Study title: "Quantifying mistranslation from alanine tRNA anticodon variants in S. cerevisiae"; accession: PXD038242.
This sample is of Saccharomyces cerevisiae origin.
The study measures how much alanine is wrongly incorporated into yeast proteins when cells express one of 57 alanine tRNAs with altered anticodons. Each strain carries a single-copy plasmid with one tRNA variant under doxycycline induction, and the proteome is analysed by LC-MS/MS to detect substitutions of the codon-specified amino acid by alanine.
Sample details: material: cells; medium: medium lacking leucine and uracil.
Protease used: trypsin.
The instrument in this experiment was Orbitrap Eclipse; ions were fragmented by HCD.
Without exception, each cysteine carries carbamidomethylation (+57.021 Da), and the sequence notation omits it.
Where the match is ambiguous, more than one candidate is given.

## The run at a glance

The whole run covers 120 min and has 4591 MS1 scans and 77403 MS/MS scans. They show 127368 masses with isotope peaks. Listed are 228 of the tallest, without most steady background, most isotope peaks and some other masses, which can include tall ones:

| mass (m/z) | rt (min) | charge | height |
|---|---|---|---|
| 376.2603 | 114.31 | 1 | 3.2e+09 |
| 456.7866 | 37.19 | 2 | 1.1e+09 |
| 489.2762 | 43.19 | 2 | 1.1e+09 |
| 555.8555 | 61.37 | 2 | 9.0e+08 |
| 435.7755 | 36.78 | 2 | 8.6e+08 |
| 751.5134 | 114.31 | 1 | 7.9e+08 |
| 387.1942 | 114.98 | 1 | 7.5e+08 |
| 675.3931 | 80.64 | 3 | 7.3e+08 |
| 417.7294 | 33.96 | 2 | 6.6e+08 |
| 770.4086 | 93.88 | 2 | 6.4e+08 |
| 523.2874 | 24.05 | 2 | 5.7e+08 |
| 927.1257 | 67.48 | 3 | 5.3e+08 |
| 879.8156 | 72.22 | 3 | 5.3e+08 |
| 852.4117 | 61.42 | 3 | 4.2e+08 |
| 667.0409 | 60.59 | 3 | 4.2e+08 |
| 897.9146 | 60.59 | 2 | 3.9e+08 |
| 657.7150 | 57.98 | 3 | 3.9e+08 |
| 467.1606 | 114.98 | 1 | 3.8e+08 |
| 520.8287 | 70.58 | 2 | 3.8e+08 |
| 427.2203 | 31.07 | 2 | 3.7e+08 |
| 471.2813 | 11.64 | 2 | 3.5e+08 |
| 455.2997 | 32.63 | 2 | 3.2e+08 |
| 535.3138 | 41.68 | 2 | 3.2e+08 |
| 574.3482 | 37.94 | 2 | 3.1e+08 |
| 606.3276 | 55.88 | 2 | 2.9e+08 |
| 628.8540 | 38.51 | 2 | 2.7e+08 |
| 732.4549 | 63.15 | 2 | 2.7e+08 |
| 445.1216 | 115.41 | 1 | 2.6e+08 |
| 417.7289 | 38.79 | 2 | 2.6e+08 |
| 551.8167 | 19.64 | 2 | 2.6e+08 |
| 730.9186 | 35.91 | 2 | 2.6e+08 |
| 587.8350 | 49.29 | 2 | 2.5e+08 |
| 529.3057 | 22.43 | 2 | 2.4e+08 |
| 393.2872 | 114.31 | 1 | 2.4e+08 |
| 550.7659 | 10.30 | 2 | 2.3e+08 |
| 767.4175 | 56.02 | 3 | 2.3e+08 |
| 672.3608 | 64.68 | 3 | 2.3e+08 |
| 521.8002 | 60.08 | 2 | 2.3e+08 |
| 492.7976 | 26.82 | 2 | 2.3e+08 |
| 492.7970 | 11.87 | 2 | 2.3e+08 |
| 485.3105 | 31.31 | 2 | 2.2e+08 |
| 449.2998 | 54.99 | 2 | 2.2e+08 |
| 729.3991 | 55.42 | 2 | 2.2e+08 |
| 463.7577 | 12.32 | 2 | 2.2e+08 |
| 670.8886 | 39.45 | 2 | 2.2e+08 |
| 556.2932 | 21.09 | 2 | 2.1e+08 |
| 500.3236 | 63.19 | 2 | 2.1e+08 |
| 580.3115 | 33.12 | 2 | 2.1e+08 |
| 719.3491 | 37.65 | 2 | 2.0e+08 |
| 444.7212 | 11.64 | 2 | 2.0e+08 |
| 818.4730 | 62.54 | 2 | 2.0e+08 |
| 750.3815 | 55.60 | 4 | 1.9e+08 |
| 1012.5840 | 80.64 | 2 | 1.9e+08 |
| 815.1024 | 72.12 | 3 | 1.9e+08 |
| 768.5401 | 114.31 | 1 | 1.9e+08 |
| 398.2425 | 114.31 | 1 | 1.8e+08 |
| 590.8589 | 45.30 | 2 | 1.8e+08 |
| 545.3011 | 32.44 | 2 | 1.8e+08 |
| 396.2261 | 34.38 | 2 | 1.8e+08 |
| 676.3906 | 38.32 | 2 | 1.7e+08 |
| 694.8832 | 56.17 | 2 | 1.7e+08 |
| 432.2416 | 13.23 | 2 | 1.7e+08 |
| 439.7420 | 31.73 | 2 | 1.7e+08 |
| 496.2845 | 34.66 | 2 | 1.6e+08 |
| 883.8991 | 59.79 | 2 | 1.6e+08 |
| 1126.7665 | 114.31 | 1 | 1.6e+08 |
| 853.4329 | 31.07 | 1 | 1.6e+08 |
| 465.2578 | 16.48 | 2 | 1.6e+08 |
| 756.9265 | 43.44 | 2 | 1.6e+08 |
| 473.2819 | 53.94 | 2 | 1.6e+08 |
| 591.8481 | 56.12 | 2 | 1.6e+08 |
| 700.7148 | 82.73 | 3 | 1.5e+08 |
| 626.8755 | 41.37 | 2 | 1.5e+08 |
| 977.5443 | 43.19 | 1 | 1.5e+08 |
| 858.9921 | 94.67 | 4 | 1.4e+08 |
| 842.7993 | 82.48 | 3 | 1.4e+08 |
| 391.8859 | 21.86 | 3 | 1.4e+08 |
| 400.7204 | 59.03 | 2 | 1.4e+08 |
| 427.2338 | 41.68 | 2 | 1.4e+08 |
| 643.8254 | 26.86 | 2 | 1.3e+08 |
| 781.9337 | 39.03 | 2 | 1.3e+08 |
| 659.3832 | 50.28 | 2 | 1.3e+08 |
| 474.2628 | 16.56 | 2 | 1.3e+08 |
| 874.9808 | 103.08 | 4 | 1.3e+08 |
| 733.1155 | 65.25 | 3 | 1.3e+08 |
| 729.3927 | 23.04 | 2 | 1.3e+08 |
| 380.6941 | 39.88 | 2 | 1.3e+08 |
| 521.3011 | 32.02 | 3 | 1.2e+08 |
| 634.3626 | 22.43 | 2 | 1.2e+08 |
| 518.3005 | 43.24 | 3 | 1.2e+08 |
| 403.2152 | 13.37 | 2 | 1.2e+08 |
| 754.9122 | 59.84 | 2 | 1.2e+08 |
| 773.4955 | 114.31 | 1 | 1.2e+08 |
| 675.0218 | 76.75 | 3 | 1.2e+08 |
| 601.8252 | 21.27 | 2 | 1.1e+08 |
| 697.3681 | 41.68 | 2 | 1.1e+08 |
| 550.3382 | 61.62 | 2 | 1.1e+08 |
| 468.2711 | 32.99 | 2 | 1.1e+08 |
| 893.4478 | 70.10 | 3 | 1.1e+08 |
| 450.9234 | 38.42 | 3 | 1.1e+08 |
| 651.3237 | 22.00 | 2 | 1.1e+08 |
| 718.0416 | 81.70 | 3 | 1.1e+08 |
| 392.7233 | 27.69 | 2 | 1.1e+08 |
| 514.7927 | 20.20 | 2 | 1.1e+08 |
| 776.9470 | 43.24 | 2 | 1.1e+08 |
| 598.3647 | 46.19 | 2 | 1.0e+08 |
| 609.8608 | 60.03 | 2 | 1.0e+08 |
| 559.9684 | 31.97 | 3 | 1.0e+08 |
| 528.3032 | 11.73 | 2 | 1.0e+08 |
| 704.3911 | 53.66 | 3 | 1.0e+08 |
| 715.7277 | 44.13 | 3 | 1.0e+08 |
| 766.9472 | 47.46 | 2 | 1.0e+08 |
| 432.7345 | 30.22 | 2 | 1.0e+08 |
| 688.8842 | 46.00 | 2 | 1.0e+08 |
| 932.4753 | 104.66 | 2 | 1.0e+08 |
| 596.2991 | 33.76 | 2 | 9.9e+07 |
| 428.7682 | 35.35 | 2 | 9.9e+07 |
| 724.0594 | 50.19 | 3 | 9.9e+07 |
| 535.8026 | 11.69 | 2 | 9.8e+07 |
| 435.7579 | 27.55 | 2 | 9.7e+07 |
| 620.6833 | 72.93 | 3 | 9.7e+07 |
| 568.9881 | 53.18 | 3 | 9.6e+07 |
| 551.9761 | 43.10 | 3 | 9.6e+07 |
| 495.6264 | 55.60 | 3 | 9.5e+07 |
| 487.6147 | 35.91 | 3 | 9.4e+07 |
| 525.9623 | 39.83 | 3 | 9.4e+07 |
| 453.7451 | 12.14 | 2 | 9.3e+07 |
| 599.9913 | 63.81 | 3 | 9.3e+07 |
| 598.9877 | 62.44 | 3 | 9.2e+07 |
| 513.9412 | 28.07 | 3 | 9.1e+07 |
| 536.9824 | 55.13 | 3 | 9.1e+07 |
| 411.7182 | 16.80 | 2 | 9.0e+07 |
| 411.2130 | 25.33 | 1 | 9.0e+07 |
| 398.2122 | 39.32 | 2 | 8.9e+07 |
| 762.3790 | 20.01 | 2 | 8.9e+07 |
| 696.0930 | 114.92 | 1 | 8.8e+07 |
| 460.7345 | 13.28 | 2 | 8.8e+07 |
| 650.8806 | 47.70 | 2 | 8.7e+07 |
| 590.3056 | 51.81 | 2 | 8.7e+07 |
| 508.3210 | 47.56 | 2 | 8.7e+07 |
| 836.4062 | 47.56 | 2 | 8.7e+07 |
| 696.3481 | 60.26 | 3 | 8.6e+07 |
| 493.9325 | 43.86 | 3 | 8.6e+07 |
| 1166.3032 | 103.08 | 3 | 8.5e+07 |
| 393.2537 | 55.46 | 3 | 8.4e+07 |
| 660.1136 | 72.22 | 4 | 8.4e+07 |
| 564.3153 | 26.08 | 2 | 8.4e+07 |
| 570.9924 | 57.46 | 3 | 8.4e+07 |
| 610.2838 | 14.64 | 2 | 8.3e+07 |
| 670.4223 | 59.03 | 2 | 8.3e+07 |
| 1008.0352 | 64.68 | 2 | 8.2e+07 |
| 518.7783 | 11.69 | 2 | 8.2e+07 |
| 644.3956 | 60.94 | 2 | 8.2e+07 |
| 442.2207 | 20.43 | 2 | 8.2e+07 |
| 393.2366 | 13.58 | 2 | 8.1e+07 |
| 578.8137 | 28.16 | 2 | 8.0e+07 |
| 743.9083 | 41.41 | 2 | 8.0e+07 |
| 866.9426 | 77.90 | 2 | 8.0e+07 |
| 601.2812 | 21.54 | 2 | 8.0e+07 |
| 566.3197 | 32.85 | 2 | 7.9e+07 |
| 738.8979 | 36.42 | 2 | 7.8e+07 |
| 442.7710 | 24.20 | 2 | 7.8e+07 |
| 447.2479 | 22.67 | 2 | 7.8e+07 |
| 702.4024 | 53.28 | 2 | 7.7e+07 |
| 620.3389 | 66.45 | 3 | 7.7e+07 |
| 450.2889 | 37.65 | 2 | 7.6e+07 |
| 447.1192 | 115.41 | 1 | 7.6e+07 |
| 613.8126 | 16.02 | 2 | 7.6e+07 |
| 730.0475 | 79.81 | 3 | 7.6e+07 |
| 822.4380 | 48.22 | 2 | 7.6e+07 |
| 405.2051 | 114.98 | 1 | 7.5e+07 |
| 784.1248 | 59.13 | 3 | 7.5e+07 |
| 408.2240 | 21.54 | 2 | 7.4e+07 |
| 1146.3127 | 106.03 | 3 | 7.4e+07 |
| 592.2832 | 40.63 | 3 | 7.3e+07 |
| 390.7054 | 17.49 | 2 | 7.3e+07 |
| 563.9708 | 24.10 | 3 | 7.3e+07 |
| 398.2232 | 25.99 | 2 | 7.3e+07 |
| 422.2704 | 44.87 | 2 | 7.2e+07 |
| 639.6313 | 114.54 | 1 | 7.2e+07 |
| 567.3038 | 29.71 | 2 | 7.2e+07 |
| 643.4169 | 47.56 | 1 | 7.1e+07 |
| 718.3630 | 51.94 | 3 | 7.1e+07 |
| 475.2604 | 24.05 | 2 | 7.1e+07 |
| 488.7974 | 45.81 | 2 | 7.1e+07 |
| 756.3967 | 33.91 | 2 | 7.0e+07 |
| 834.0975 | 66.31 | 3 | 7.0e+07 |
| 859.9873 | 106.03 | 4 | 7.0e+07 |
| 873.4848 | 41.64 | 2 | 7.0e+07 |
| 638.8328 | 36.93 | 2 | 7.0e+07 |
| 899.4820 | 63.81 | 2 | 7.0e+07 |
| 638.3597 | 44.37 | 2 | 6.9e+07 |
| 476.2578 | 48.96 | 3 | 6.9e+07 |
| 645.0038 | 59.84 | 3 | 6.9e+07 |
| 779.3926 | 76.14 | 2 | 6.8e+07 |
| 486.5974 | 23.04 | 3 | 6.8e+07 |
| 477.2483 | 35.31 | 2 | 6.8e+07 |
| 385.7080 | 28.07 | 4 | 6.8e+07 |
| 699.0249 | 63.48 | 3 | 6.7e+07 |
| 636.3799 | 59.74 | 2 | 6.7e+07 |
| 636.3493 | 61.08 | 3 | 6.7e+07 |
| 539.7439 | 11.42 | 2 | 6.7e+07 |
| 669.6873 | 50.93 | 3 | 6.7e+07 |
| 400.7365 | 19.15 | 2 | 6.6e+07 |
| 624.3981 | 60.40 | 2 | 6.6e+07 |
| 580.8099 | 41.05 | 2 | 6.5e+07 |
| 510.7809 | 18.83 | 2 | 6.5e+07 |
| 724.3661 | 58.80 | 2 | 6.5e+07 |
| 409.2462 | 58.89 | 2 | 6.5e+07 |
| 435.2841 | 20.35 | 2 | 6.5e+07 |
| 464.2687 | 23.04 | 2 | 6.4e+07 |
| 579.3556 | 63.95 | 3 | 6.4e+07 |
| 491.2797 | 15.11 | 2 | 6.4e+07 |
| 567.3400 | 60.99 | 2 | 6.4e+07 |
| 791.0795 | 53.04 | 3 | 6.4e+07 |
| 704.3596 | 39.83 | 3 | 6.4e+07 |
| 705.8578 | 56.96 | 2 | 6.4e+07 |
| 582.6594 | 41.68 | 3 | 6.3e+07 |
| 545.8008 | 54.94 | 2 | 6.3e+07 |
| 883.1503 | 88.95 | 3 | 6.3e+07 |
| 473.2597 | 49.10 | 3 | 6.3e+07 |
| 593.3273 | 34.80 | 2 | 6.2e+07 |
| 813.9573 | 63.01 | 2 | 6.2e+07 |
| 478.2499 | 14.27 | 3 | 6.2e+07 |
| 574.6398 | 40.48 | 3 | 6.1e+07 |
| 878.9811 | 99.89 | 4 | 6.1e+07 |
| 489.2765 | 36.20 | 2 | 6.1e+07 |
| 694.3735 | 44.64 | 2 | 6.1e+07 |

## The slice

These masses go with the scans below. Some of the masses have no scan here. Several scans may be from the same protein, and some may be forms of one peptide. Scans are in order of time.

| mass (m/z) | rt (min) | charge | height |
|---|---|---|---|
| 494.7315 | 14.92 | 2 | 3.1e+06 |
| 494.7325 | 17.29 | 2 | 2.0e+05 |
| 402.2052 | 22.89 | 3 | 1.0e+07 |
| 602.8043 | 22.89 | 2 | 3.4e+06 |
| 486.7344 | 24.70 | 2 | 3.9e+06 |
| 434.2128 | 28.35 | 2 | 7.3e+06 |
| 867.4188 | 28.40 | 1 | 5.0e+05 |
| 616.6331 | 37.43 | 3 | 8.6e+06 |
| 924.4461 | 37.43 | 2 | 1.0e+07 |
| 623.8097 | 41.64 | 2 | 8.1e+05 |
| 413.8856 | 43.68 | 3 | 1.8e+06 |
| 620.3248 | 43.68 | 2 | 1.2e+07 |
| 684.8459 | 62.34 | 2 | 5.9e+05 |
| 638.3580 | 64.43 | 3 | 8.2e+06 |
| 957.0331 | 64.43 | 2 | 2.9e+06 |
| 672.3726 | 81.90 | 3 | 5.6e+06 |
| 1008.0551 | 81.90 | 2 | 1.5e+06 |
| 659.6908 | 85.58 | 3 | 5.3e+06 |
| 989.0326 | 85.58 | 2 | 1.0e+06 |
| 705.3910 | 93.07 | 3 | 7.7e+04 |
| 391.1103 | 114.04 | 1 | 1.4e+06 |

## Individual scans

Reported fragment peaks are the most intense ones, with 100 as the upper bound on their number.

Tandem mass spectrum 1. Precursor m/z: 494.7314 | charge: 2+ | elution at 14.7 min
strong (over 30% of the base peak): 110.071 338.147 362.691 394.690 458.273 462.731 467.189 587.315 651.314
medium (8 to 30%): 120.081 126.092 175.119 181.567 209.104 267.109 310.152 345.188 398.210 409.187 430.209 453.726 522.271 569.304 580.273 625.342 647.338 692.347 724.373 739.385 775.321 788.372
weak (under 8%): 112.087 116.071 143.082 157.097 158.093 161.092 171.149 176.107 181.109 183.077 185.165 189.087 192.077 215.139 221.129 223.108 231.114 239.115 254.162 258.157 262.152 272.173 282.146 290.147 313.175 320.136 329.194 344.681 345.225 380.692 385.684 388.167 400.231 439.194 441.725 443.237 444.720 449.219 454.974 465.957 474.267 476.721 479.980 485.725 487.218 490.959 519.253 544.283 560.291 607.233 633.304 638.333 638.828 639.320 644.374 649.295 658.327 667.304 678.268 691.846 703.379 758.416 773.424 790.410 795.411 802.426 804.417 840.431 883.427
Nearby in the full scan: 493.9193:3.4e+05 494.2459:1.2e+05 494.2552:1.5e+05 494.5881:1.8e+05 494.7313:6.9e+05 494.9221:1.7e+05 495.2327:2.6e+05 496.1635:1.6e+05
Peak annotations:
175.119	y1 +R
409.187	y3 +SM[+15.9949]
522.271	y4 +L
651.314	y5 +E
788.372	y6 +H
394.690	y6^2
430.209	y7^2 +A
338.147	b3 +[+42.0106]-SAH
467.189	b4 +E
580.273	b5 +L
667.304	b6 +S
158.093	y1-NH3
258.157	y2-CH4SO
345.188	y3-CH4SO
458.273	y4-CH4SO
587.315	y5-CH4SO
633.304	y5-H2O
724.373	y6-CH4SO
362.691	y6-CH4SO^2
385.684	y6-H2O^2
795.411	y7-CH4SO
398.210	y7-CH4SO^2
183.077	b2-H2O
320.136	b3-H2O
649.295	b6-H2O
310.152	a3
439.194	a4
462.731	p-CH4SO^2
485.725	p-H2O^2
110.071	immonium H
112.087	immonium R-NH3
Candidate: [+42.0106]-SAHELSM[+15.9949]R 0.85

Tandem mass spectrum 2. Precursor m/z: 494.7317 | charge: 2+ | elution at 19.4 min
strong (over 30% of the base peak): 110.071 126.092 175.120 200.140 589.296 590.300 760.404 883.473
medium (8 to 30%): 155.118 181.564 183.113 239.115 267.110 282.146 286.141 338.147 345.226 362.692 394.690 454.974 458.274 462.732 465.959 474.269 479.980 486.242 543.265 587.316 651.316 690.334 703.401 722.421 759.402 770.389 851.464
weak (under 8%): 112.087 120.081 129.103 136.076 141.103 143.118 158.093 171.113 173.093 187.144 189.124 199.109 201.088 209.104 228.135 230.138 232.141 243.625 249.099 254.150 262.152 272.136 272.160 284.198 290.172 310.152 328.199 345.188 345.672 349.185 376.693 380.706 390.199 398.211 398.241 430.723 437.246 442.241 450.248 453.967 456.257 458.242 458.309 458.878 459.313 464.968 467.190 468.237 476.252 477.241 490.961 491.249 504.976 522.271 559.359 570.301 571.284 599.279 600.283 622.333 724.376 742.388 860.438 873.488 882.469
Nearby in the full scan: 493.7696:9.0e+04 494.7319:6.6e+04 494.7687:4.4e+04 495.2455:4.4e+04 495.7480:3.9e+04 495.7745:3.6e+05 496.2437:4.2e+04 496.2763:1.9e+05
Peak annotations: none made
Candidate: not identified

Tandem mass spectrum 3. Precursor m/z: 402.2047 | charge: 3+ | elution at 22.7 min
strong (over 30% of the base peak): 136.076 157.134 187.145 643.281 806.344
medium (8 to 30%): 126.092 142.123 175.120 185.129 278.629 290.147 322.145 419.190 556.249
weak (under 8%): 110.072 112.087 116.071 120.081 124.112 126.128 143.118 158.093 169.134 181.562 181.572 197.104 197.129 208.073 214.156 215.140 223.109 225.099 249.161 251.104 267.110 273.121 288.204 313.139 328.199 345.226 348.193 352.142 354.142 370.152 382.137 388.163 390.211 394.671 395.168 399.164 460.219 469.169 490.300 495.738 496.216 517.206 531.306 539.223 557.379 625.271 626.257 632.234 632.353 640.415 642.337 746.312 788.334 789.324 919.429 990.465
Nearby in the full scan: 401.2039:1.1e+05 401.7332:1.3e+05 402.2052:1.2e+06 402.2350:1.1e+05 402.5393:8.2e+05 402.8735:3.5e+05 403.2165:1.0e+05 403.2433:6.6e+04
Peak annotations:
175.120	y1 +R
290.147	y2 +D
419.190	y3 +E
556.249	y4 +H
278.629	y4^2
643.281	y5 +S
322.145	y5^2
806.344	y6 +Y
919.429	y7 +I
460.219	y7^2
990.465	y8 +A
495.738	y8^2
215.140	b2 +TI
158.093	y1-NH3
273.121	y2-NH3
539.223	y4-NH3
625.271	y5-H2O
626.257	y5-NH3
313.139	y5-H2O^2
788.334	y6-H2O
789.324	y6-NH3
394.671	y6-H2O^2
395.168	y6-NH3^2
197.129	b2-H2O
187.145	a2
157.134	internal IA-CO
185.129	internal IA
197.104	internal SH-CO
223.109	internal YS-CO
225.099	internal SH
251.104	internal YS
267.110	internal HE
348.193	internal AIY
354.142	internal SHE
370.152	internal YSH-H2O
382.137	internal HED
388.163	internal YSH
469.169	internal SHED
517.206	internal YSHE
110.072	immonium H
112.087	immonium R-NH3
136.076	immonium Y
Candidate: TIAIYSHEDR 0.99

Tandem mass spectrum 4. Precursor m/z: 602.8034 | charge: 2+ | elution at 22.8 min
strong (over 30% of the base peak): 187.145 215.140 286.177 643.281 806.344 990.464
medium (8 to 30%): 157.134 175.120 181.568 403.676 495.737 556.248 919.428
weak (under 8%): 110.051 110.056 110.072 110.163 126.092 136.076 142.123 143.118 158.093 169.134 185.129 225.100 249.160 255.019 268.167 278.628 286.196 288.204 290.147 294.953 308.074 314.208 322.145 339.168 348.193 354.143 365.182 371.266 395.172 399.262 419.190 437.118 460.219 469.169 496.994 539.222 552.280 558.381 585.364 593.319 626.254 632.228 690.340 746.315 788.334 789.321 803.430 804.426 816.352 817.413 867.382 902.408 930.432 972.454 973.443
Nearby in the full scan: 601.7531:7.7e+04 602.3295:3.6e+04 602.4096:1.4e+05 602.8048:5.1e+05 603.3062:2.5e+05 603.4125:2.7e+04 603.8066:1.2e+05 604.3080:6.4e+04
Same neutral mass as scan 3, in a different charge state and at about the same time. Shared peaks include that scan's y4, y5, y5^2, y6, y7, y7^2, y8 and y8^2.
Peak annotations:
175.120	y1 +R
290.147	y2 +D
419.190	y3 +E
556.248	y4 +H
643.281	y5 +S
322.145	y5^2
806.344	y6 +Y
403.676	y6^2
919.428	y7 +I
460.219	y7^2
990.464	y8 +A
495.737	y8^2
552.280	y9^2 +I
215.140	b2 +TI
286.177	b3 +A
399.262	b4 +I
158.093	y1-NH3
539.222	y4-NH3
626.254	y5-NH3
788.334	y6-H2O
789.321	y6-NH3
902.408	y7-NH3
972.454	y8-H2O
973.443	y8-NH3
268.167	b3-H2O
187.145	a2
371.266	a4
157.134	internal IA-CO
185.129	internal IA
225.100	internal SH
348.193	internal AIY
354.143	internal SHE
469.169	internal SHED
110.072	immonium H
136.076	immonium Y
Candidate: TIAIYSHEDR 0.99

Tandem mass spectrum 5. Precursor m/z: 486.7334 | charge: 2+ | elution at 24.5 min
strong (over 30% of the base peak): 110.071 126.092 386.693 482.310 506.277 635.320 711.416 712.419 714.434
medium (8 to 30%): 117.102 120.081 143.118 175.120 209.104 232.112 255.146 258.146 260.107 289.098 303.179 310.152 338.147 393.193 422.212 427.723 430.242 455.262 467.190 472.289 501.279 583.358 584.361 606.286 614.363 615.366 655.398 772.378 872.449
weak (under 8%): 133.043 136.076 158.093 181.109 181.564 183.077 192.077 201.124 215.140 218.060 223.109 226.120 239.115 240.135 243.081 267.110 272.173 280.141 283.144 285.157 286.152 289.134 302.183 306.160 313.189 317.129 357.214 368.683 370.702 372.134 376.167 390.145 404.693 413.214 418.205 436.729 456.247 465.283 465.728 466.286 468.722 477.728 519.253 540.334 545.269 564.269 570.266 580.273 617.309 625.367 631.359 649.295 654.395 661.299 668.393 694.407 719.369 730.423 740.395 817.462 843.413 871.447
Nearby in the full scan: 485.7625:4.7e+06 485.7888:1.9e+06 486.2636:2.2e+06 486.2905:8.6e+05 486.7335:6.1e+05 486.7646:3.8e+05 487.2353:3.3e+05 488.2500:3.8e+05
Compared with scan 1, this peptide measures about 16.00 Da lighter. Shared peaks include that scan's b3, b4, b5 and y1. Moved by the same mass, divided by the ion's charge: scan 1's y3 to 393.193, y4 to 506.277, y5 to 635.320, y6 to 772.378, y6^2 to 386.693.
Peak annotations:
175.120	y1 +R
306.160	y2 +M
393.193	y3 +S
506.277	y4 +L
635.320	y5 +E
772.378	y6 +H
386.693	y6^2
843.413	y7 +A
422.212	y7^2
338.147	b3 +[+42.0106]-SAH
467.190	b4 +E
580.273	b5 +L
158.093	y1-NH3
289.134	y2-NH3
376.167	y3-NH3
617.309	y5-H2O
183.077	b2-H2O
649.295	b6-H2O
310.152	a3
477.728	p-H2O^2
110.071	immonium H
Candidate: [+42.0106]-SAHELSMR 0.85

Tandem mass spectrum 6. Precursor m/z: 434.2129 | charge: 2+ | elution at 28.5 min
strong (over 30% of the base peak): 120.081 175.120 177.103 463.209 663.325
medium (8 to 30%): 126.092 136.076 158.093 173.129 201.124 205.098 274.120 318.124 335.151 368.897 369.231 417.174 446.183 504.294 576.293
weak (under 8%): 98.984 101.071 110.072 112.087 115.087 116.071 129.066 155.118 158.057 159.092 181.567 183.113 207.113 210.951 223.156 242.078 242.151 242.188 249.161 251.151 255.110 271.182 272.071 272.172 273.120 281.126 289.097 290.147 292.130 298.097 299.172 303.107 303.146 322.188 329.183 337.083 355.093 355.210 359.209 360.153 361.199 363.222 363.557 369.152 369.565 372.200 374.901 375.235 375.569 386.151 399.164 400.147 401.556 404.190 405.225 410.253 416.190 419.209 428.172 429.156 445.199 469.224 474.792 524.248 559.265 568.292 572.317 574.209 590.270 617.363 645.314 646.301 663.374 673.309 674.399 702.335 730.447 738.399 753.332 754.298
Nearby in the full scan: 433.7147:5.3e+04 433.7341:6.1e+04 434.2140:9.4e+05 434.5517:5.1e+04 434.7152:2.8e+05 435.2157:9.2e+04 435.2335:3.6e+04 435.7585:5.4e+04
Peak annotations:
175.120	y1 +R
335.151	y2 +C
463.209	y3 +Q
576.293	y4 +I
663.325	y5 +S
205.098	b2 +GF
292.130	b3 +S
158.093	y1-NH3
318.124	y2-NH3
445.199	y3-H2O
446.183	y3-NH3
559.265	y4-NH3
645.314	y5-H2O
646.301	y5-NH3
274.120	b3-H2O
177.103	a2
173.129	internal SI-CO
183.113	internal SI-H2O
201.124	internal SI
242.151	internal IQ
289.097	internal QC
329.183	internal SIQ
101.071	immonium Q
112.087	immonium R-NH3
120.081	immonium F
Candidate: GFSIQCR 0.99

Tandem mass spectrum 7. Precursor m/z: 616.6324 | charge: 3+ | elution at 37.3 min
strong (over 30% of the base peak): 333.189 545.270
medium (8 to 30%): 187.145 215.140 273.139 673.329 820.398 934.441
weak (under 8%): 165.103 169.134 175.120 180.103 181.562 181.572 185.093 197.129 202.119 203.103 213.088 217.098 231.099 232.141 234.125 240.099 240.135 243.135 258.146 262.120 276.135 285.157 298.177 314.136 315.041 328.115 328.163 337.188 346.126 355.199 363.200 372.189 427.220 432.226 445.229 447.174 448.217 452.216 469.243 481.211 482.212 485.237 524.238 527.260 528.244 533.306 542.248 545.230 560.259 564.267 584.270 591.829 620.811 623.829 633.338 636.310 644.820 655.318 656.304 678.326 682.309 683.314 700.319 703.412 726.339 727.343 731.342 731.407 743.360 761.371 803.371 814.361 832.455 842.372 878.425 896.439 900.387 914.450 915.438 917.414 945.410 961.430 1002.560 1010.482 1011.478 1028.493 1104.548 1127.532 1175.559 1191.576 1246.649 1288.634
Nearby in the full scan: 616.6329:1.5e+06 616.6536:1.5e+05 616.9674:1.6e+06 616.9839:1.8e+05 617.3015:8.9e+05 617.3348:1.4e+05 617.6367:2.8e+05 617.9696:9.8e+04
Peak annotations:
175.120	y1 +R
232.141	y2 +G
333.189	y3 +T
448.217	y4 +D
545.270	y5 +P
273.139	y5^2
673.329	y6 +Q
820.398	y7 +F
934.441	y8 +N
1104.548	y9 +K[+42.0106]
1191.576	y10 +S
1288.634	y11 +P
644.820	y11^2
215.140	b2 +IT
445.229	b4 +TE
560.259	b5 +D
914.450	b8 +PSK[+42.0106]
1028.493	b9 +N
1175.559	b10 +F
527.260	y5-H2O
528.244	y5-NH3
655.318	y6-H2O
656.304	y6-NH3
328.163	y6-H2O^2
803.371	y7-NH3
917.414	y8-NH3
636.310	y11-NH3^2
197.129	b2-H2O
298.177	b3-H2O
427.220	b4-H2O
542.248	b5-H2O
726.339	b7-H2O
896.439	b8-H2O
1010.482	b9-H2O
187.145	a2
185.093	internal PS
203.103	internal TT
213.088	internal DP
231.099	internal TE
234.125	internal NF-CO
240.135	internal SK[+42.0106]-H2O
258.146	internal SK[+42.0106]
262.120	internal NF
276.135	internal FQ
285.157	internal K[+42.0106]N
314.136	internal PDT
328.115	internal TED-H2O
337.188	internal PSK[+42.0106]-H2O
346.126	internal TED
355.199	internal PSK[+42.0106]
372.189	internal SK[+42.0106]N
432.226	internal K[+42.0106]NF
447.174	internal TTED
469.243	internal PSK[+42.0106]N
1011.478	b9-H2O isotope
Candidate: ITTEDPSK[+42.0106]NFQPDTGR 0.99

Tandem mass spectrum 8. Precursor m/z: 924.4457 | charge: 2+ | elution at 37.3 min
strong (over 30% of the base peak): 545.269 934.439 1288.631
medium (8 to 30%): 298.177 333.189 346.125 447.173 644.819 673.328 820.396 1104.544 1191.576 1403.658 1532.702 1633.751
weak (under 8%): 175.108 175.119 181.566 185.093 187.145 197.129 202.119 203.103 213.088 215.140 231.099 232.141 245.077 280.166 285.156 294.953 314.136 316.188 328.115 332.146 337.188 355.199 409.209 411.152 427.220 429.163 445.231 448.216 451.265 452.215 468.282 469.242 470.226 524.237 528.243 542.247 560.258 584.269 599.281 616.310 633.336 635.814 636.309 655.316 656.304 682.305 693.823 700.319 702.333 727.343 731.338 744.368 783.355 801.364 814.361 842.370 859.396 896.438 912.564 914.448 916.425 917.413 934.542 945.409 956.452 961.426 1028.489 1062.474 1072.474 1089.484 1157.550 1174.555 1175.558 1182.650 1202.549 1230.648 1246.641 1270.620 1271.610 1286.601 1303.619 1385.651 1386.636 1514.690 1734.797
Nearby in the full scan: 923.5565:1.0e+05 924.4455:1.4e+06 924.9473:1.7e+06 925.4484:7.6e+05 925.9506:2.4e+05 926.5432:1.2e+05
Same neutral mass as scan 7, at another charge and at about the same time. Recurring here: that scan's y5, y6, y7, y8, y9, y10, y11 and y11^2.
Peak annotations:
175.119	y1 +R
232.141	y2 +G
333.189	y3 +T
448.216	y4 +D
545.269	y5 +P
673.328	y6 +Q
820.396	y7 +F
934.439	y8 +N
1104.544	y9 +K[+42.0106]
1191.576	y10 +S
1288.631	y11 +P
644.819	y11^2
1403.658	y12 +D
702.333	y12^2
1532.702	y13 +E
1633.751	y14 +T
1734.797	y15 +T
215.140	b2 +IT
316.188	b3 +T
445.231	b4 +E
560.258	b5 +D
914.448	b8 +PSK[+42.0106]
1028.489	b9 +N
1175.558	b10 +F
1303.619	b11 +Q
528.243	y5-NH3
655.316	y6-H2O
656.304	y6-NH3
916.425	y8-H2O
917.413	y8-NH3
1174.555	y10-NH3
1270.620	y11-H2O
1271.610	y11-NH3
635.814	y11-H2O^2
636.309	y11-NH3^2
1385.651	y12-H2O
1386.636	y12-NH3
693.823	y12-NH3^2
1514.690	y13-H2O
859.396	y15-NH3^2
197.129	b2-H2O
298.177	b3-H2O
427.220	b4-H2O
542.247	b5-H2O
896.438	b8-H2O
1157.550	b10-H2O
1286.601	b11-NH3
187.145	a2
175.108	internal TT-CO
185.093	internal PS
203.103	internal TT
213.088	internal DP
231.099	internal TE
245.077	internal ED
285.156	internal K[+42.0106]N
314.136	internal PDT
328.115	internal TED-H2O
332.146	internal TTE
337.188	internal PSK[+42.0106]-H2O
346.125	internal TED
355.199	internal PSK[+42.0106]
429.163	internal EDPS
447.173	internal TTED
469.242	internal PSK[+42.0106]N
470.226	internal DPSK[+42.0106]
616.310	internal PSK[+42.0106]NF
744.368	internal PSK[+42.0106]NFQ
Candidate: ITTEDPSK[+42.0106]NFQPDTGR 0.99

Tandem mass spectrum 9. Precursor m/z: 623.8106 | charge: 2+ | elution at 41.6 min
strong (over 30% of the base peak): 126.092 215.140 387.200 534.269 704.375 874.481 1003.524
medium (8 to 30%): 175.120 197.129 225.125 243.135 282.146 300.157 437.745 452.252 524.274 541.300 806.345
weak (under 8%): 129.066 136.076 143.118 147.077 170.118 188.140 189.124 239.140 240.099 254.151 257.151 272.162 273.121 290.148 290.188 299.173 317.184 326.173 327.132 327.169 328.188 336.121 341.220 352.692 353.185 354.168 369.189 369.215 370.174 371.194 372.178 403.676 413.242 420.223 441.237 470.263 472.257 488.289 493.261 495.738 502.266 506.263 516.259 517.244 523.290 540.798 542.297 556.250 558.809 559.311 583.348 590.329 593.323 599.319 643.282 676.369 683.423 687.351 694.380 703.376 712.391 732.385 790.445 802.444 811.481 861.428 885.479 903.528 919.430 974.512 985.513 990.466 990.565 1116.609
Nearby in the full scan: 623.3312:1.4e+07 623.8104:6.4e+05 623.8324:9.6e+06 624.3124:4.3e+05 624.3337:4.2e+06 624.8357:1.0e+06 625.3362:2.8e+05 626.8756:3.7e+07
Peak annotations:
175.120	y1 +R
290.148	y2 +D
556.250	y4 +HE
643.282	y5 +S
806.345	y6 +Y
403.676	y6^2
919.430	y7 +I
990.466	y8 +A
495.738	y8^2
257.151	b2 +[+42.0106]-TI
328.188	b3 +A
273.121	y2-NH3
239.140	b2-H2O
136.076	immonium Y
Candidate: [+42.0106]-TIAIYSHEDR 0.40

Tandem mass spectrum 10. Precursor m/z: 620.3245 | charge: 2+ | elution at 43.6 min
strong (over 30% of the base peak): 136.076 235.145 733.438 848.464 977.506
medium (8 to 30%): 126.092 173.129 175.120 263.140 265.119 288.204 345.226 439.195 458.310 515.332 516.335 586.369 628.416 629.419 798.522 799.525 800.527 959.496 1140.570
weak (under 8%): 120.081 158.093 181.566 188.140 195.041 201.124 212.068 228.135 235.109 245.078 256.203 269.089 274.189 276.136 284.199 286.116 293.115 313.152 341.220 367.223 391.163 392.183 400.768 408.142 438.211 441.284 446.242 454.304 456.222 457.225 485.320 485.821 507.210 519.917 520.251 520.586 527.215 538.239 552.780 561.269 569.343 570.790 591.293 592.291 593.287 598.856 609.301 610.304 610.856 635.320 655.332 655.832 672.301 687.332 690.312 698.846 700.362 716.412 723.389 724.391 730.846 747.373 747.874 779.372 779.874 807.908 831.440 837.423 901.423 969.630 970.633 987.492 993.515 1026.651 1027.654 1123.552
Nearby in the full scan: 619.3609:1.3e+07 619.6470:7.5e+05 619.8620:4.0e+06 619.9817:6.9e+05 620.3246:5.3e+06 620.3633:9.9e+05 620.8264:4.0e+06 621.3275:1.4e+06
Peak annotations:
175.120	y1 +R
288.204	y2 +I
458.310	y3 +K[+42.0106]
586.369	y4 +Q
733.438	y5 +F
367.223	y5^2
848.464	y6 +D
977.506	y7 +E
1140.570	y8 +Y
570.790	y8^2
263.140	b2 +VY
392.183	b3 +E
507.210	b4 +D
158.093	y1-NH3
441.284	y3-NH3
569.343	y4-NH3
716.412	y5-NH3
831.440	y6-NH3
959.496	y7-H2O
1123.552	y8-NH3
235.145	a2
245.078	internal ED
256.203	internal K[+42.0106]I-CO
265.119	internal YE-CO
276.136	internal FQ
284.199	internal K[+42.0106]I
293.115	internal YE
391.163	internal DFQ
408.142	internal YED
446.242	internal FQK[+42.0106]
561.269	internal DFQK[+42.0106]
120.081	immonium F
126.092	immonium K(ac)-NH3
136.076	immonium Y
Candidate: VYEDFQK[+42.0106]IR 0.99

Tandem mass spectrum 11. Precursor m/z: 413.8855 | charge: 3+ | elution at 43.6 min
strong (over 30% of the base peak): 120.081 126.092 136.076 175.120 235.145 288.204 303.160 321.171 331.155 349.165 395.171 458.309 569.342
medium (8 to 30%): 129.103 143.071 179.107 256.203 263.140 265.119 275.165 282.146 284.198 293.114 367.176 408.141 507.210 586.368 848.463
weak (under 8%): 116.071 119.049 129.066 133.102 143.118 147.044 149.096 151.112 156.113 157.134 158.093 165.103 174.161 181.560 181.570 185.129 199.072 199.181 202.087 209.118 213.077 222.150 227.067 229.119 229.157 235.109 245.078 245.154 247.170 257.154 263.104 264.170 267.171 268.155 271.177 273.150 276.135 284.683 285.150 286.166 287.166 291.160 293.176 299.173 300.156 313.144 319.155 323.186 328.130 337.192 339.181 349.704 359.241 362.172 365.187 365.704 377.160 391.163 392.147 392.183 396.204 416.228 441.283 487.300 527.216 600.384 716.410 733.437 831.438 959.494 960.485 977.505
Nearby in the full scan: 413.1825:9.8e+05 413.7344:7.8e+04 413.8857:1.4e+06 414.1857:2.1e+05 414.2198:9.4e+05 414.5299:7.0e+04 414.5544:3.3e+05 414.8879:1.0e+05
The same neutral mass as scan 10, at another charge and at about the same time. Shared peaks include scan 10's b4, y1, y2, y3, y4, y5, y6 and y7.
Peak annotations:
175.120	y1 +R
288.204	y2 +I
458.309	y3 +K[+42.0106]
586.368	y4 +Q
733.437	y5 +F
848.463	y6 +D
977.505	y7 +E
263.140	b2 +VY
392.183	b3 +E
507.210	b4 +D
158.093	y1-NH3
271.177	y2-NH3
441.283	y3-NH3
569.342	y4-NH3
716.410	y5-NH3
831.438	y6-NH3
959.494	y7-H2O
960.485	y7-NH3
235.145	a2
391.163	internal DFQ
392.147	internal EDF
408.141	internal YED
120.081	immonium F
126.092	immonium K(ac)-NH3
136.076	immonium Y
143.118	immonium K(ac)
Candidate: VYEDFQK[+42.0106]IR 0.99

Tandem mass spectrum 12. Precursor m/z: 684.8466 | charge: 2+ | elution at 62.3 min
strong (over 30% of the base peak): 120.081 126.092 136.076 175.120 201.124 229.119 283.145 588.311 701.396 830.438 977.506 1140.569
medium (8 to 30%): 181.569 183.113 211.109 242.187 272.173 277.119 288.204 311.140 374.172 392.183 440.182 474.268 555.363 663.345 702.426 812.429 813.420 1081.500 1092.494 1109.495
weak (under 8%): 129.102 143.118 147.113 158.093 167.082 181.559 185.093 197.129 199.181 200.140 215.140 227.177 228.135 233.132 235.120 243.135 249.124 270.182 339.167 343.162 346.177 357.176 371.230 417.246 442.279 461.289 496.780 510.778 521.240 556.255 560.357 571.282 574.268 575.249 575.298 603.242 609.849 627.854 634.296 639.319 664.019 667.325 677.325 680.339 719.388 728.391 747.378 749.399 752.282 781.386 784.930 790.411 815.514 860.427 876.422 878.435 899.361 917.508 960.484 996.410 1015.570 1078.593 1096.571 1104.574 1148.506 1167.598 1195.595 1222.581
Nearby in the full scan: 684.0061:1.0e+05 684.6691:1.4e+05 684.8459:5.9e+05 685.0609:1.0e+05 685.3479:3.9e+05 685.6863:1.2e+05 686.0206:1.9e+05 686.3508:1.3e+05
Peak annotations:
175.120	y1 +R
288.204	y2 +L
417.246	y3 +E
474.268	y4 +G
588.311	y5 +N
701.396	y6 +L
830.438	y7 +E
977.506	y8 +F
1140.569	y9 +Y
229.119	b2 +EV
392.183	b3 +Y
781.386	b6 +FEL
158.093	y1-NH3
571.282	y5-NH3
812.429	y7-H2O
960.484	y8-NH3
211.109	b2-H2O
374.172	b3-H2O
521.240	b4-H2O
201.124	a2
200.140	internal LN-CO
215.140	internal EL-CO
228.135	internal LN
243.135	internal EL
249.124	internal FE-CO
277.119	internal FE
283.145	internal YF-CO
311.140	internal YF
339.167	internal ELN-H2O
357.176	internal ELN
440.182	internal YFE
120.081	immonium F
136.076	immonium Y
Candidate: EVYFELNGELR 0.99

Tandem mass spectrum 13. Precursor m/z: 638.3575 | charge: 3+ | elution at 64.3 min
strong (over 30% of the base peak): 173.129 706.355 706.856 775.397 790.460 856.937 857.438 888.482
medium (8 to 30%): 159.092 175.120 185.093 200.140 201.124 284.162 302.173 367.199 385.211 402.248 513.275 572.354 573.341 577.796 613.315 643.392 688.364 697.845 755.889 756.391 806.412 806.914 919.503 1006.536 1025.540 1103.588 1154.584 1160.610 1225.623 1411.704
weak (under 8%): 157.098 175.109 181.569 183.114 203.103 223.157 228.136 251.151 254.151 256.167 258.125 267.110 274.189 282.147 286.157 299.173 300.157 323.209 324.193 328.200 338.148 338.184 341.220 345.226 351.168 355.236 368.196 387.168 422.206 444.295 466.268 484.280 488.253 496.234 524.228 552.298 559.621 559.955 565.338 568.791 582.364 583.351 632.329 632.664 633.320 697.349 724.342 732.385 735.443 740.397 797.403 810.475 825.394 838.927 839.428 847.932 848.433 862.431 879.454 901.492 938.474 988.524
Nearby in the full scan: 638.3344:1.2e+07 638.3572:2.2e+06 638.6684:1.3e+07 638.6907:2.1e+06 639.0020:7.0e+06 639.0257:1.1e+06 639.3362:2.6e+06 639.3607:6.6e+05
Peak annotations:
175.120	y1 +R
274.189	y2 +V
402.248	y3 +Q
572.354	y4 +K[+42.0106]
643.392	y5 +A
790.460	y6 +F
919.503	y7 +E
1006.536	y8 +S
1103.588	y9 +P
552.298	y9^2
1160.610	y10 +G
228.136	b2 +QV
341.220	b3 +L
583.351	b5 +LE
810.475	b7 +K[+42.0106]G
901.492	y7-H2O
988.524	y8-H2O
323.209	b3-H2O
324.193	b3-NH3
565.338	b5-H2O
735.443	b6-H2O
200.140	a2
Candidate: QVLLEK[+42.0106]GPSEFAK[+42.0106]QVR 0.90

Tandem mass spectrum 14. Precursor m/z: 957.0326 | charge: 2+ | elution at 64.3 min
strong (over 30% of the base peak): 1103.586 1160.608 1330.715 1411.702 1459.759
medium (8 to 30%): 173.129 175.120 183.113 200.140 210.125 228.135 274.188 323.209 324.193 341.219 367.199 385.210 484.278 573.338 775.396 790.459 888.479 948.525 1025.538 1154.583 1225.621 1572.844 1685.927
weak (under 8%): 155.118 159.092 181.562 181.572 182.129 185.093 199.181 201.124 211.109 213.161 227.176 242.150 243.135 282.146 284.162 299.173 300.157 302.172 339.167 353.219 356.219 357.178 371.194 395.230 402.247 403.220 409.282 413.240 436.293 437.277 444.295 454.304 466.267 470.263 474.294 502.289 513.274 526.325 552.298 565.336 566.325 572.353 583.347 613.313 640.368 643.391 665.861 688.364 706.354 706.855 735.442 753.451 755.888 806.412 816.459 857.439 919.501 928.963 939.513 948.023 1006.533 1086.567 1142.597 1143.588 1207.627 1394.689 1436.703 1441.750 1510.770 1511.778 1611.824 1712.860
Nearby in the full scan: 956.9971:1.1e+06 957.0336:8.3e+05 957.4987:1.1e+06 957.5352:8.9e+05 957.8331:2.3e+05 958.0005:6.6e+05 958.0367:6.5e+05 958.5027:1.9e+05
The same neutral mass as scan 13, in a different charge state and at about the same time. The peaks in common include that scan's y4, y5, y6, y7, y8, y9, y9^2 and y10.
Peak annotations:
175.120	y1 +R
274.188	y2 +V
402.247	y3 +Q
572.353	y4 +K[+42.0106]
643.391	y5 +A
790.459	y6 +F
919.501	y7 +E
1006.533	y8 +S
1103.586	y9 +P
552.298	y9^2
1160.608	y10 +G
1330.715	y11 +K[+42.0106]
665.861	y11^2
1459.759	y12 +E
1572.844	y13 +L
1685.927	y14 +L
228.135	b2 +QV
341.219	b3 +L
454.304	b4 +L
583.347	b5 +E
753.451	b6 +K[+42.0106]
1086.567	y9-NH3
1142.597	y10-H2O
1143.588	y10-NH3
1441.750	y12-H2O
210.125	b2-H2O
211.109	b2-NH3
323.209	b3-H2O
324.193	b3-NH3
436.293	b4-H2O
437.277	b4-NH3
565.336	b5-H2O
566.325	b5-NH3
735.442	b6-H2O
200.140	a2
948.023	p-H2O^2
948.525	p-NH3^2
185.093	internal PS
199.181	internal LL-CO
213.161	internal VL
227.176	internal LL
242.150	internal AK[+42.0106]
243.135	internal LE
282.146	internal EK[+42.0106]-H2O
299.173	internal K[+42.0106]Q
300.157	internal EK[+42.0106]
339.167	internal EK[+42.0106]G-H2O
356.219	internal LLE
357.178	internal EK[+42.0106]G
395.230	internal LEK[+42.0106]-H2O
413.240	internal LEK[+42.0106]
470.263	internal LEK[+42.0106]G
526.325	internal LLEK[+42.0106]
Candidate: QVLLEK[+42.0106]GPSEFAK[+42.0106]QVR 0.90

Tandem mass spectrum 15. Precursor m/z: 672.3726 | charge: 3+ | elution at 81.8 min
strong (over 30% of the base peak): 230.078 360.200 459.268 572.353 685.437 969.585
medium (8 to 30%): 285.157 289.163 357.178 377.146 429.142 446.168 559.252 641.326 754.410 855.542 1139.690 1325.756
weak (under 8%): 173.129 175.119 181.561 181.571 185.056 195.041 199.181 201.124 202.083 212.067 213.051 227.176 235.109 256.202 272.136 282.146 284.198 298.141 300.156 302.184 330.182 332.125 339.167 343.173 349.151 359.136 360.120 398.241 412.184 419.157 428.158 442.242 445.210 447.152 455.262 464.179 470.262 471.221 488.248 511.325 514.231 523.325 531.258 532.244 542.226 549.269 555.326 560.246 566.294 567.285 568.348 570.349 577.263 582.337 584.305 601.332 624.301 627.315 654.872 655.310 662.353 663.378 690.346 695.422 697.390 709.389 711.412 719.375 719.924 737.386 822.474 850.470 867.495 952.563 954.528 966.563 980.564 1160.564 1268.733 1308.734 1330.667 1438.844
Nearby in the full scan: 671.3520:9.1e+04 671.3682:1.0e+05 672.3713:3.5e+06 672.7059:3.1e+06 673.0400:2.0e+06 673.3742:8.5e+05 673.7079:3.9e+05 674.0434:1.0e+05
Peak annotations:
175.119	y1 +R
289.163	y2 +N
360.200	y3 +A
459.268	y4 +V
572.353	y5 +L
685.437	y6 +I
855.542	y7 +K[+42.0106]
969.585	y8 +N
1139.690	y9 +K[+42.0106]
570.349	y9^2
1268.733	y10 +E
1325.756	y11 +G
663.378	y11^2
1438.844	y12 +L
719.924	y12^2
230.078	b2 +DN
377.146	b3 +F
464.179	b4 +S
577.263	b5 +L
690.346	b6 +L
1160.564	b10
1330.667	b11 +K[+42.0106]
272.136	y2-NH3
343.173	y3-NH3
442.242	y4-NH3
555.326	y5-NH3
952.563	y8-NH3
1308.734	y11-NH3
654.872	y11-NH3^2
711.412	y12-NH3^2
212.067	b2-H2O
213.051	b2-NH3
359.136	b3-H2O
360.120	b3-NH3
446.168	b4-H2O
447.152	b4-NH3
559.252	b5-H2O
202.083	a2
349.151	a3
549.269	a5
662.353	a6
173.129	internal SL-CO
199.181	internal LL-CO
201.124	internal SL
227.176	internal LL
235.109	internal FS
256.202	internal K[+42.0106]I-CO
282.146	internal EK[+42.0106]-H2O
284.198	internal K[+42.0106]I
285.157	internal K[+42.0106]N
300.156	internal EK[+42.0106]
339.167	internal GEK[+42.0106]-H2O
357.178	internal GEK[+42.0106]
398.241	internal NK[+42.0106]I
455.262	internal K[+42.0106]NK[+42.0106]
470.262	internal LGEK[+42.0106]
471.221	internal GEK[+42.0106]N
511.325	internal NK[+42.0106]IL
568.348	internal K[+42.0106]NK[+42.0106]I
584.305	internal EK[+42.0106]NK[+42.0106]
Candidate: DNFSLLGEK[+42.0106]NK[+42.0106]ILVANR 0.90

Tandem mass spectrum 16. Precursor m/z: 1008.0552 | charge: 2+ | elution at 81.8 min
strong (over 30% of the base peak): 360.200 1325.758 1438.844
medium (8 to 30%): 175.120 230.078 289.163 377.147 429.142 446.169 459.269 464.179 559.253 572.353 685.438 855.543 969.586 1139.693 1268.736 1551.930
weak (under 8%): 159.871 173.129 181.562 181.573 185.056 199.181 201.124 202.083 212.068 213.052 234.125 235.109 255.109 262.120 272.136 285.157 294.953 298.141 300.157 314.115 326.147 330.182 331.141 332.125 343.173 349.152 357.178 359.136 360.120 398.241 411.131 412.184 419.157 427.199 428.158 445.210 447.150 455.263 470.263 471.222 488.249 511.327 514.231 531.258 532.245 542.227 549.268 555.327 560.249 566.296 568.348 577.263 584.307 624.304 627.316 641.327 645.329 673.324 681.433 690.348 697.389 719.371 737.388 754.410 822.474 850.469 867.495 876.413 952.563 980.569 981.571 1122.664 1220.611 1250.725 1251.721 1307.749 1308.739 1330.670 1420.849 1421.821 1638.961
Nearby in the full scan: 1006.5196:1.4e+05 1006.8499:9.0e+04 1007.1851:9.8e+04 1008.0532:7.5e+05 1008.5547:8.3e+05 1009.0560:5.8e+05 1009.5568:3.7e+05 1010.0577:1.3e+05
Same neutral mass as scan 15, at another charge and at about the same time. The peaks in common include that scan's y5, y6, y7, y8, y9, y10, y11 and y12.
Peak annotations:
175.120	y1 +R
289.163	y2 +N
360.200	y3 +A
459.269	y4 +V
572.353	y5 +L
685.438	y6 +I
855.543	y7 +K[+42.0106]
969.586	y8 +N
1139.693	y9 +K[+42.0106]
1268.736	y10 +E
1325.758	y11 +G
1438.844	y12 +L
1551.930	y13 +L
1638.961	y14 +S
230.078	b2 +DN
377.147	b3 +F
464.179	b4 +S
577.263	b5 +L
690.348	b6 +L
876.413	b8 +GE
1330.670	b11 +K[+42.0106]NK[+42.0106]
272.136	y2-NH3
343.173	y3-NH3
555.327	y5-NH3
952.563	y8-NH3
1122.664	y9-NH3
1250.725	y10-H2O
1251.721	y10-NH3
1307.749	y11-H2O
1308.739	y11-NH3
1421.821	y12-NH3
212.068	b2-H2O
213.052	b2-NH3
359.136	b3-H2O
360.120	b3-NH3
446.169	b4-H2O
447.150	b4-NH3
559.253	b5-H2O
673.324	b6-NH3
202.083	a2
349.152	a3
549.268	a5
173.129	internal SL-CO
201.124	internal SL
234.125	internal NF-CO
235.109	internal FS
262.120	internal NF
285.157	internal K[+42.0106]N
300.157	internal EK[+42.0106]
357.178	internal GEK[+42.0106]
398.241	internal NK[+42.0106]I
455.263	internal K[+42.0106]NK[+42.0106]
470.263	internal LGEK[+42.0106]
471.222	internal GEK[+42.0106]N
511.327	internal NK[+42.0106]IL
568.348	internal K[+42.0106]NK[+42.0106]I
584.307	internal EK[+42.0106]NK[+42.0106]
Candidate: DNFSLLGEK[+42.0106]NK[+42.0106]ILVANR 0.90

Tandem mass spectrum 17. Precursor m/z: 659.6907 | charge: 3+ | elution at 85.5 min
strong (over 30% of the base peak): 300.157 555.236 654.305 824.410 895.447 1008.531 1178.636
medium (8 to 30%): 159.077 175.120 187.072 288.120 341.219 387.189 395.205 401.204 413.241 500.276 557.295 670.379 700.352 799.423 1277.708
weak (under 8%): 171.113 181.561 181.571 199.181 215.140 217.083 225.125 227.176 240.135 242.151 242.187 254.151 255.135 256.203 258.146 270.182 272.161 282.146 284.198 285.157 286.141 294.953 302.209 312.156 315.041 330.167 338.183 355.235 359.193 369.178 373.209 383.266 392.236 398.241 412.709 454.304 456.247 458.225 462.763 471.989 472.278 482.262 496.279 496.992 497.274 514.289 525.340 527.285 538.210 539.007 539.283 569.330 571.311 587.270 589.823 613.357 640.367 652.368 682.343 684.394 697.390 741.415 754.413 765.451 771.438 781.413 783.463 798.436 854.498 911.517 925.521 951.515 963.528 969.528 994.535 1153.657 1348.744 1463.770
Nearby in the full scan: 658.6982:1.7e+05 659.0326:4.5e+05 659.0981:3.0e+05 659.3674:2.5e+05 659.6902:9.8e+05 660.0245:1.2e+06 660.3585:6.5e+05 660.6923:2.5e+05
Peak annotations:
175.120	y1 +R
338.183	y2 +Y
395.205	y3 +G
555.236	y4 +C
654.305	y5 +V
824.410	y6 +K[+42.0106]
412.709	y6^2
895.447	y7 +A
1008.531	y8 +L
1178.636	y9 +K[+42.0106]
589.823	y9^2
1277.708	y10 +V
1348.744	y11 +A
1463.770	y12 +D
187.072	b2 +DA
300.157	b3 +I
413.241	b4 +L
514.289	b5 +T
700.352	b7 +DA
799.423	b8 +V
969.528	b9 +K[+42.0106]
1153.657	b11 +LA
538.210	y4-NH3
282.146	b3-H2O
496.279	b5-H2O
682.343	b7-H2O
781.413	b8-H2O
951.515	b9-H2O
159.077	a2
272.161	a3
171.113	internal AV
199.181	internal IL-CO
215.140	internal LT
217.083	internal TD
227.176	internal IL
242.151	internal AK[+42.0106]
242.187	internal VK[+42.0106]-CO
256.203	internal K[+42.0106]L-CO
270.182	internal VK[+42.0106]
284.198	internal K[+42.0106]L
286.141	internal DAV
288.120	internal TDA
312.156	internal LTD-H2O
330.167	internal LTD
341.219	internal AVK[+42.0106]
355.235	internal K[+42.0106]LA
383.266	internal VK[+42.0106]L
387.189	internal TDAV
401.204	internal LTDA
454.304	internal AVK[+42.0106]L
456.247	internal DAVK[+42.0106]
525.340	internal K[+42.0106]LAK[+42.0106]
Candidate: DAILTDAVK[+42.0106]LAK[+42.0106]VCGYR 0.90

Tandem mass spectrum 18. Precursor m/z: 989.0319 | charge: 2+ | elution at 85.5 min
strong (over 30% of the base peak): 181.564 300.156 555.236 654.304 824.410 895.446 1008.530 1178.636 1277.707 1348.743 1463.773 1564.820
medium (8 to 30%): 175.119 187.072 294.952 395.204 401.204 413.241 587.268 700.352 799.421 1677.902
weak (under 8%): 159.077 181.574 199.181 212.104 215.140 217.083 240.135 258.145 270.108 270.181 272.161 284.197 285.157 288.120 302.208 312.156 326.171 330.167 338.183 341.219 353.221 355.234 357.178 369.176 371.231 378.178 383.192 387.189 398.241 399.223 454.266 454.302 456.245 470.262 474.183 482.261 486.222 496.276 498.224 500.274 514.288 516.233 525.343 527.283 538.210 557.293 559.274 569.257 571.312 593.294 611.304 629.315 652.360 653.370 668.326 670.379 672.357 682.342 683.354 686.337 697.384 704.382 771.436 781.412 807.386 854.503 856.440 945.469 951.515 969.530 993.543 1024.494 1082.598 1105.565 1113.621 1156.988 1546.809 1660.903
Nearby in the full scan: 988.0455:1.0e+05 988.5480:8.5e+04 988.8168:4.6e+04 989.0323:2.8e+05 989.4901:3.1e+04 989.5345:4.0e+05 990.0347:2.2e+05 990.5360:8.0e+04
Same neutral mass as scan 17, in a different charge state and at about the same time. Recurring here: that scan's y5, y6, y7, y8, y9, y10, y11 and y12.
Peak annotations:
175.119	y1 +R
338.183	y2 +Y
395.204	y3 +G
555.236	y4 +C
654.304	y5 +V
824.410	y6 +K[+42.0106]
895.446	y7 +A
1008.530	y8 +L
1178.636	y9 +K[+42.0106]
1277.707	y10 +V
1348.743	y11 +A
1463.773	y12 +D
1564.820	y13 +T
1677.902	y14 +L
187.072	b2 +DA
300.156	b3 +I
413.241	b4 +L
514.288	b5 +T
629.315	b6 +D
700.352	b7 +A
799.421	b8 +V
969.530	b9 +K[+42.0106]
378.178	y3-NH3
538.210	y4-NH3
807.386	y6-NH3
1546.809	y13-H2O
496.276	b5-H2O
611.304	b6-H2O
682.342	b7-H2O
781.412	b8-H2O
951.515	b9-H2O
653.370	b12-H2O^2
159.077	a2
272.161	a3
672.357	a7
215.140	internal LT
217.083	internal TD
270.108	internal TDA-H2O
270.181	internal VK[+42.0106]
284.197	internal K[+42.0106]L
288.120	internal TDA
312.156	internal LTD-H2O
330.167	internal LTD
341.219	internal AVK[+42.0106]
355.234	internal K[+42.0106]LA
387.189	internal TDAV
401.204	internal LTDA
454.302	internal AVK[+42.0106]L
456.245	internal DAVK[+42.0106]
525.343	internal K[+42.0106]LAK[+42.0106]
Candidate: DAILTDAVK[+42.0106]LAK[+42.0106]VCGYR 0.90

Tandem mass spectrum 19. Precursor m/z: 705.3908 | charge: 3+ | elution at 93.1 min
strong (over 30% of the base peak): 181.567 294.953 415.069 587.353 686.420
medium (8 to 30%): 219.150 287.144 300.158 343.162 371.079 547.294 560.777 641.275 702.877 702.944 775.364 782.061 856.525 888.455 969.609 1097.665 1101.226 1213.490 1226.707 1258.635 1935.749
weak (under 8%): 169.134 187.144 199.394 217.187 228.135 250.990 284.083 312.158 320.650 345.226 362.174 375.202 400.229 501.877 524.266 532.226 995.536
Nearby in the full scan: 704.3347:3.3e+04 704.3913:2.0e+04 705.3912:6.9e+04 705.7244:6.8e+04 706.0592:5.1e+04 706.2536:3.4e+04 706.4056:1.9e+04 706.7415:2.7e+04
Peak annotations:
587.353	y6
686.420	y7 +V
856.525	y8 +K[+42.0106]
969.609	y9 +L
1097.665	y10 +Q
1226.707	y11 +E
362.174	b3 +VFD
775.364	b7
888.455	b8 +L
1258.635	b11 +EQL
219.150	a2
300.158	internal DAL
343.162	internal LND
Candidate: VFDALNDLEQLK[+42.0106]VGVNAVK 0.90

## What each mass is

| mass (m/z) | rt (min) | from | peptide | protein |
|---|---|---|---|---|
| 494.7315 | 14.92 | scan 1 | [+42.0106]-SAHELSM[+15.9949]R | PYC2 |
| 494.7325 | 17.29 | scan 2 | not assigned | - |
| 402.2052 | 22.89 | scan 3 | TIAIYSHEDR | PYC2 |
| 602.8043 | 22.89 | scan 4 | TIAIYSHEDR | PYC2 |
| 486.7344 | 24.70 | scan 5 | [+42.0106]-SAHELSMR | PYC2 |
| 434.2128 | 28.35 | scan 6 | GFSIQCR | PYC2 |
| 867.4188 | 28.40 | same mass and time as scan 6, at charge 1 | GFSIQCR | PYC2 |
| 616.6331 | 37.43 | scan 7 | ITTEDPSK[+42.0106]NFQPDTGR | PYC2 |
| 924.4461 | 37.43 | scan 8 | ITTEDPSK[+42.0106]NFQPDTGR | PYC2 |
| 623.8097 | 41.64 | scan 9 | [+42.0106]-TIAIYSHEDR (only a guess) | PYC2, if the peptide is right |
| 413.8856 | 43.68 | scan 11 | VYEDFQK[+42.0106]IR | PYC2 |
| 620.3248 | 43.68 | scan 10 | VYEDFQK[+42.0106]IR | PYC2 |
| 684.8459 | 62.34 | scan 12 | EVYFELNGELR | PYC2 |
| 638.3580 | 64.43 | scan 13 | QVLLEK[+42.0106]GPSEFAK[+42.0106]QVR | PYC2 |
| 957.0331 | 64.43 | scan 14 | QVLLEK[+42.0106]GPSEFAK[+42.0106]QVR | PYC2 |
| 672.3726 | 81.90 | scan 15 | DNFSLLGEK[+42.0106]NK[+42.0106]ILVANR | PYC2 |
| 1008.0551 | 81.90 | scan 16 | DNFSLLGEK[+42.0106]NK[+42.0106]ILVANR | PYC2 |
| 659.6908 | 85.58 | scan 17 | DAILTDAVK[+42.0106]LAK[+42.0106]VCGYR | PYC2 |
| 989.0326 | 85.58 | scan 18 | DAILTDAVK[+42.0106]LAK[+42.0106]VCGYR | PYC2 |
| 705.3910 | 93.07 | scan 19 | VFDALNDLEQLK[+42.0106]VGVNAVK | PYC2 |
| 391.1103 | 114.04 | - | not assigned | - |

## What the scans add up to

- Scans 1, 3, 4, 5, 6, 7, 8, 10, 11, 12, 13, 14, 15, 16, 17, 18 and 19: 10 peptides of Pyruvate carboxylase 2 (PYC2, P32327). These scans cover residues 12-28, 38-55, 274-290, 356-378, 538-553, 671-689, 1007-1015 and 1067-1077 of its 1180 residues. Scan 9 may belong here too.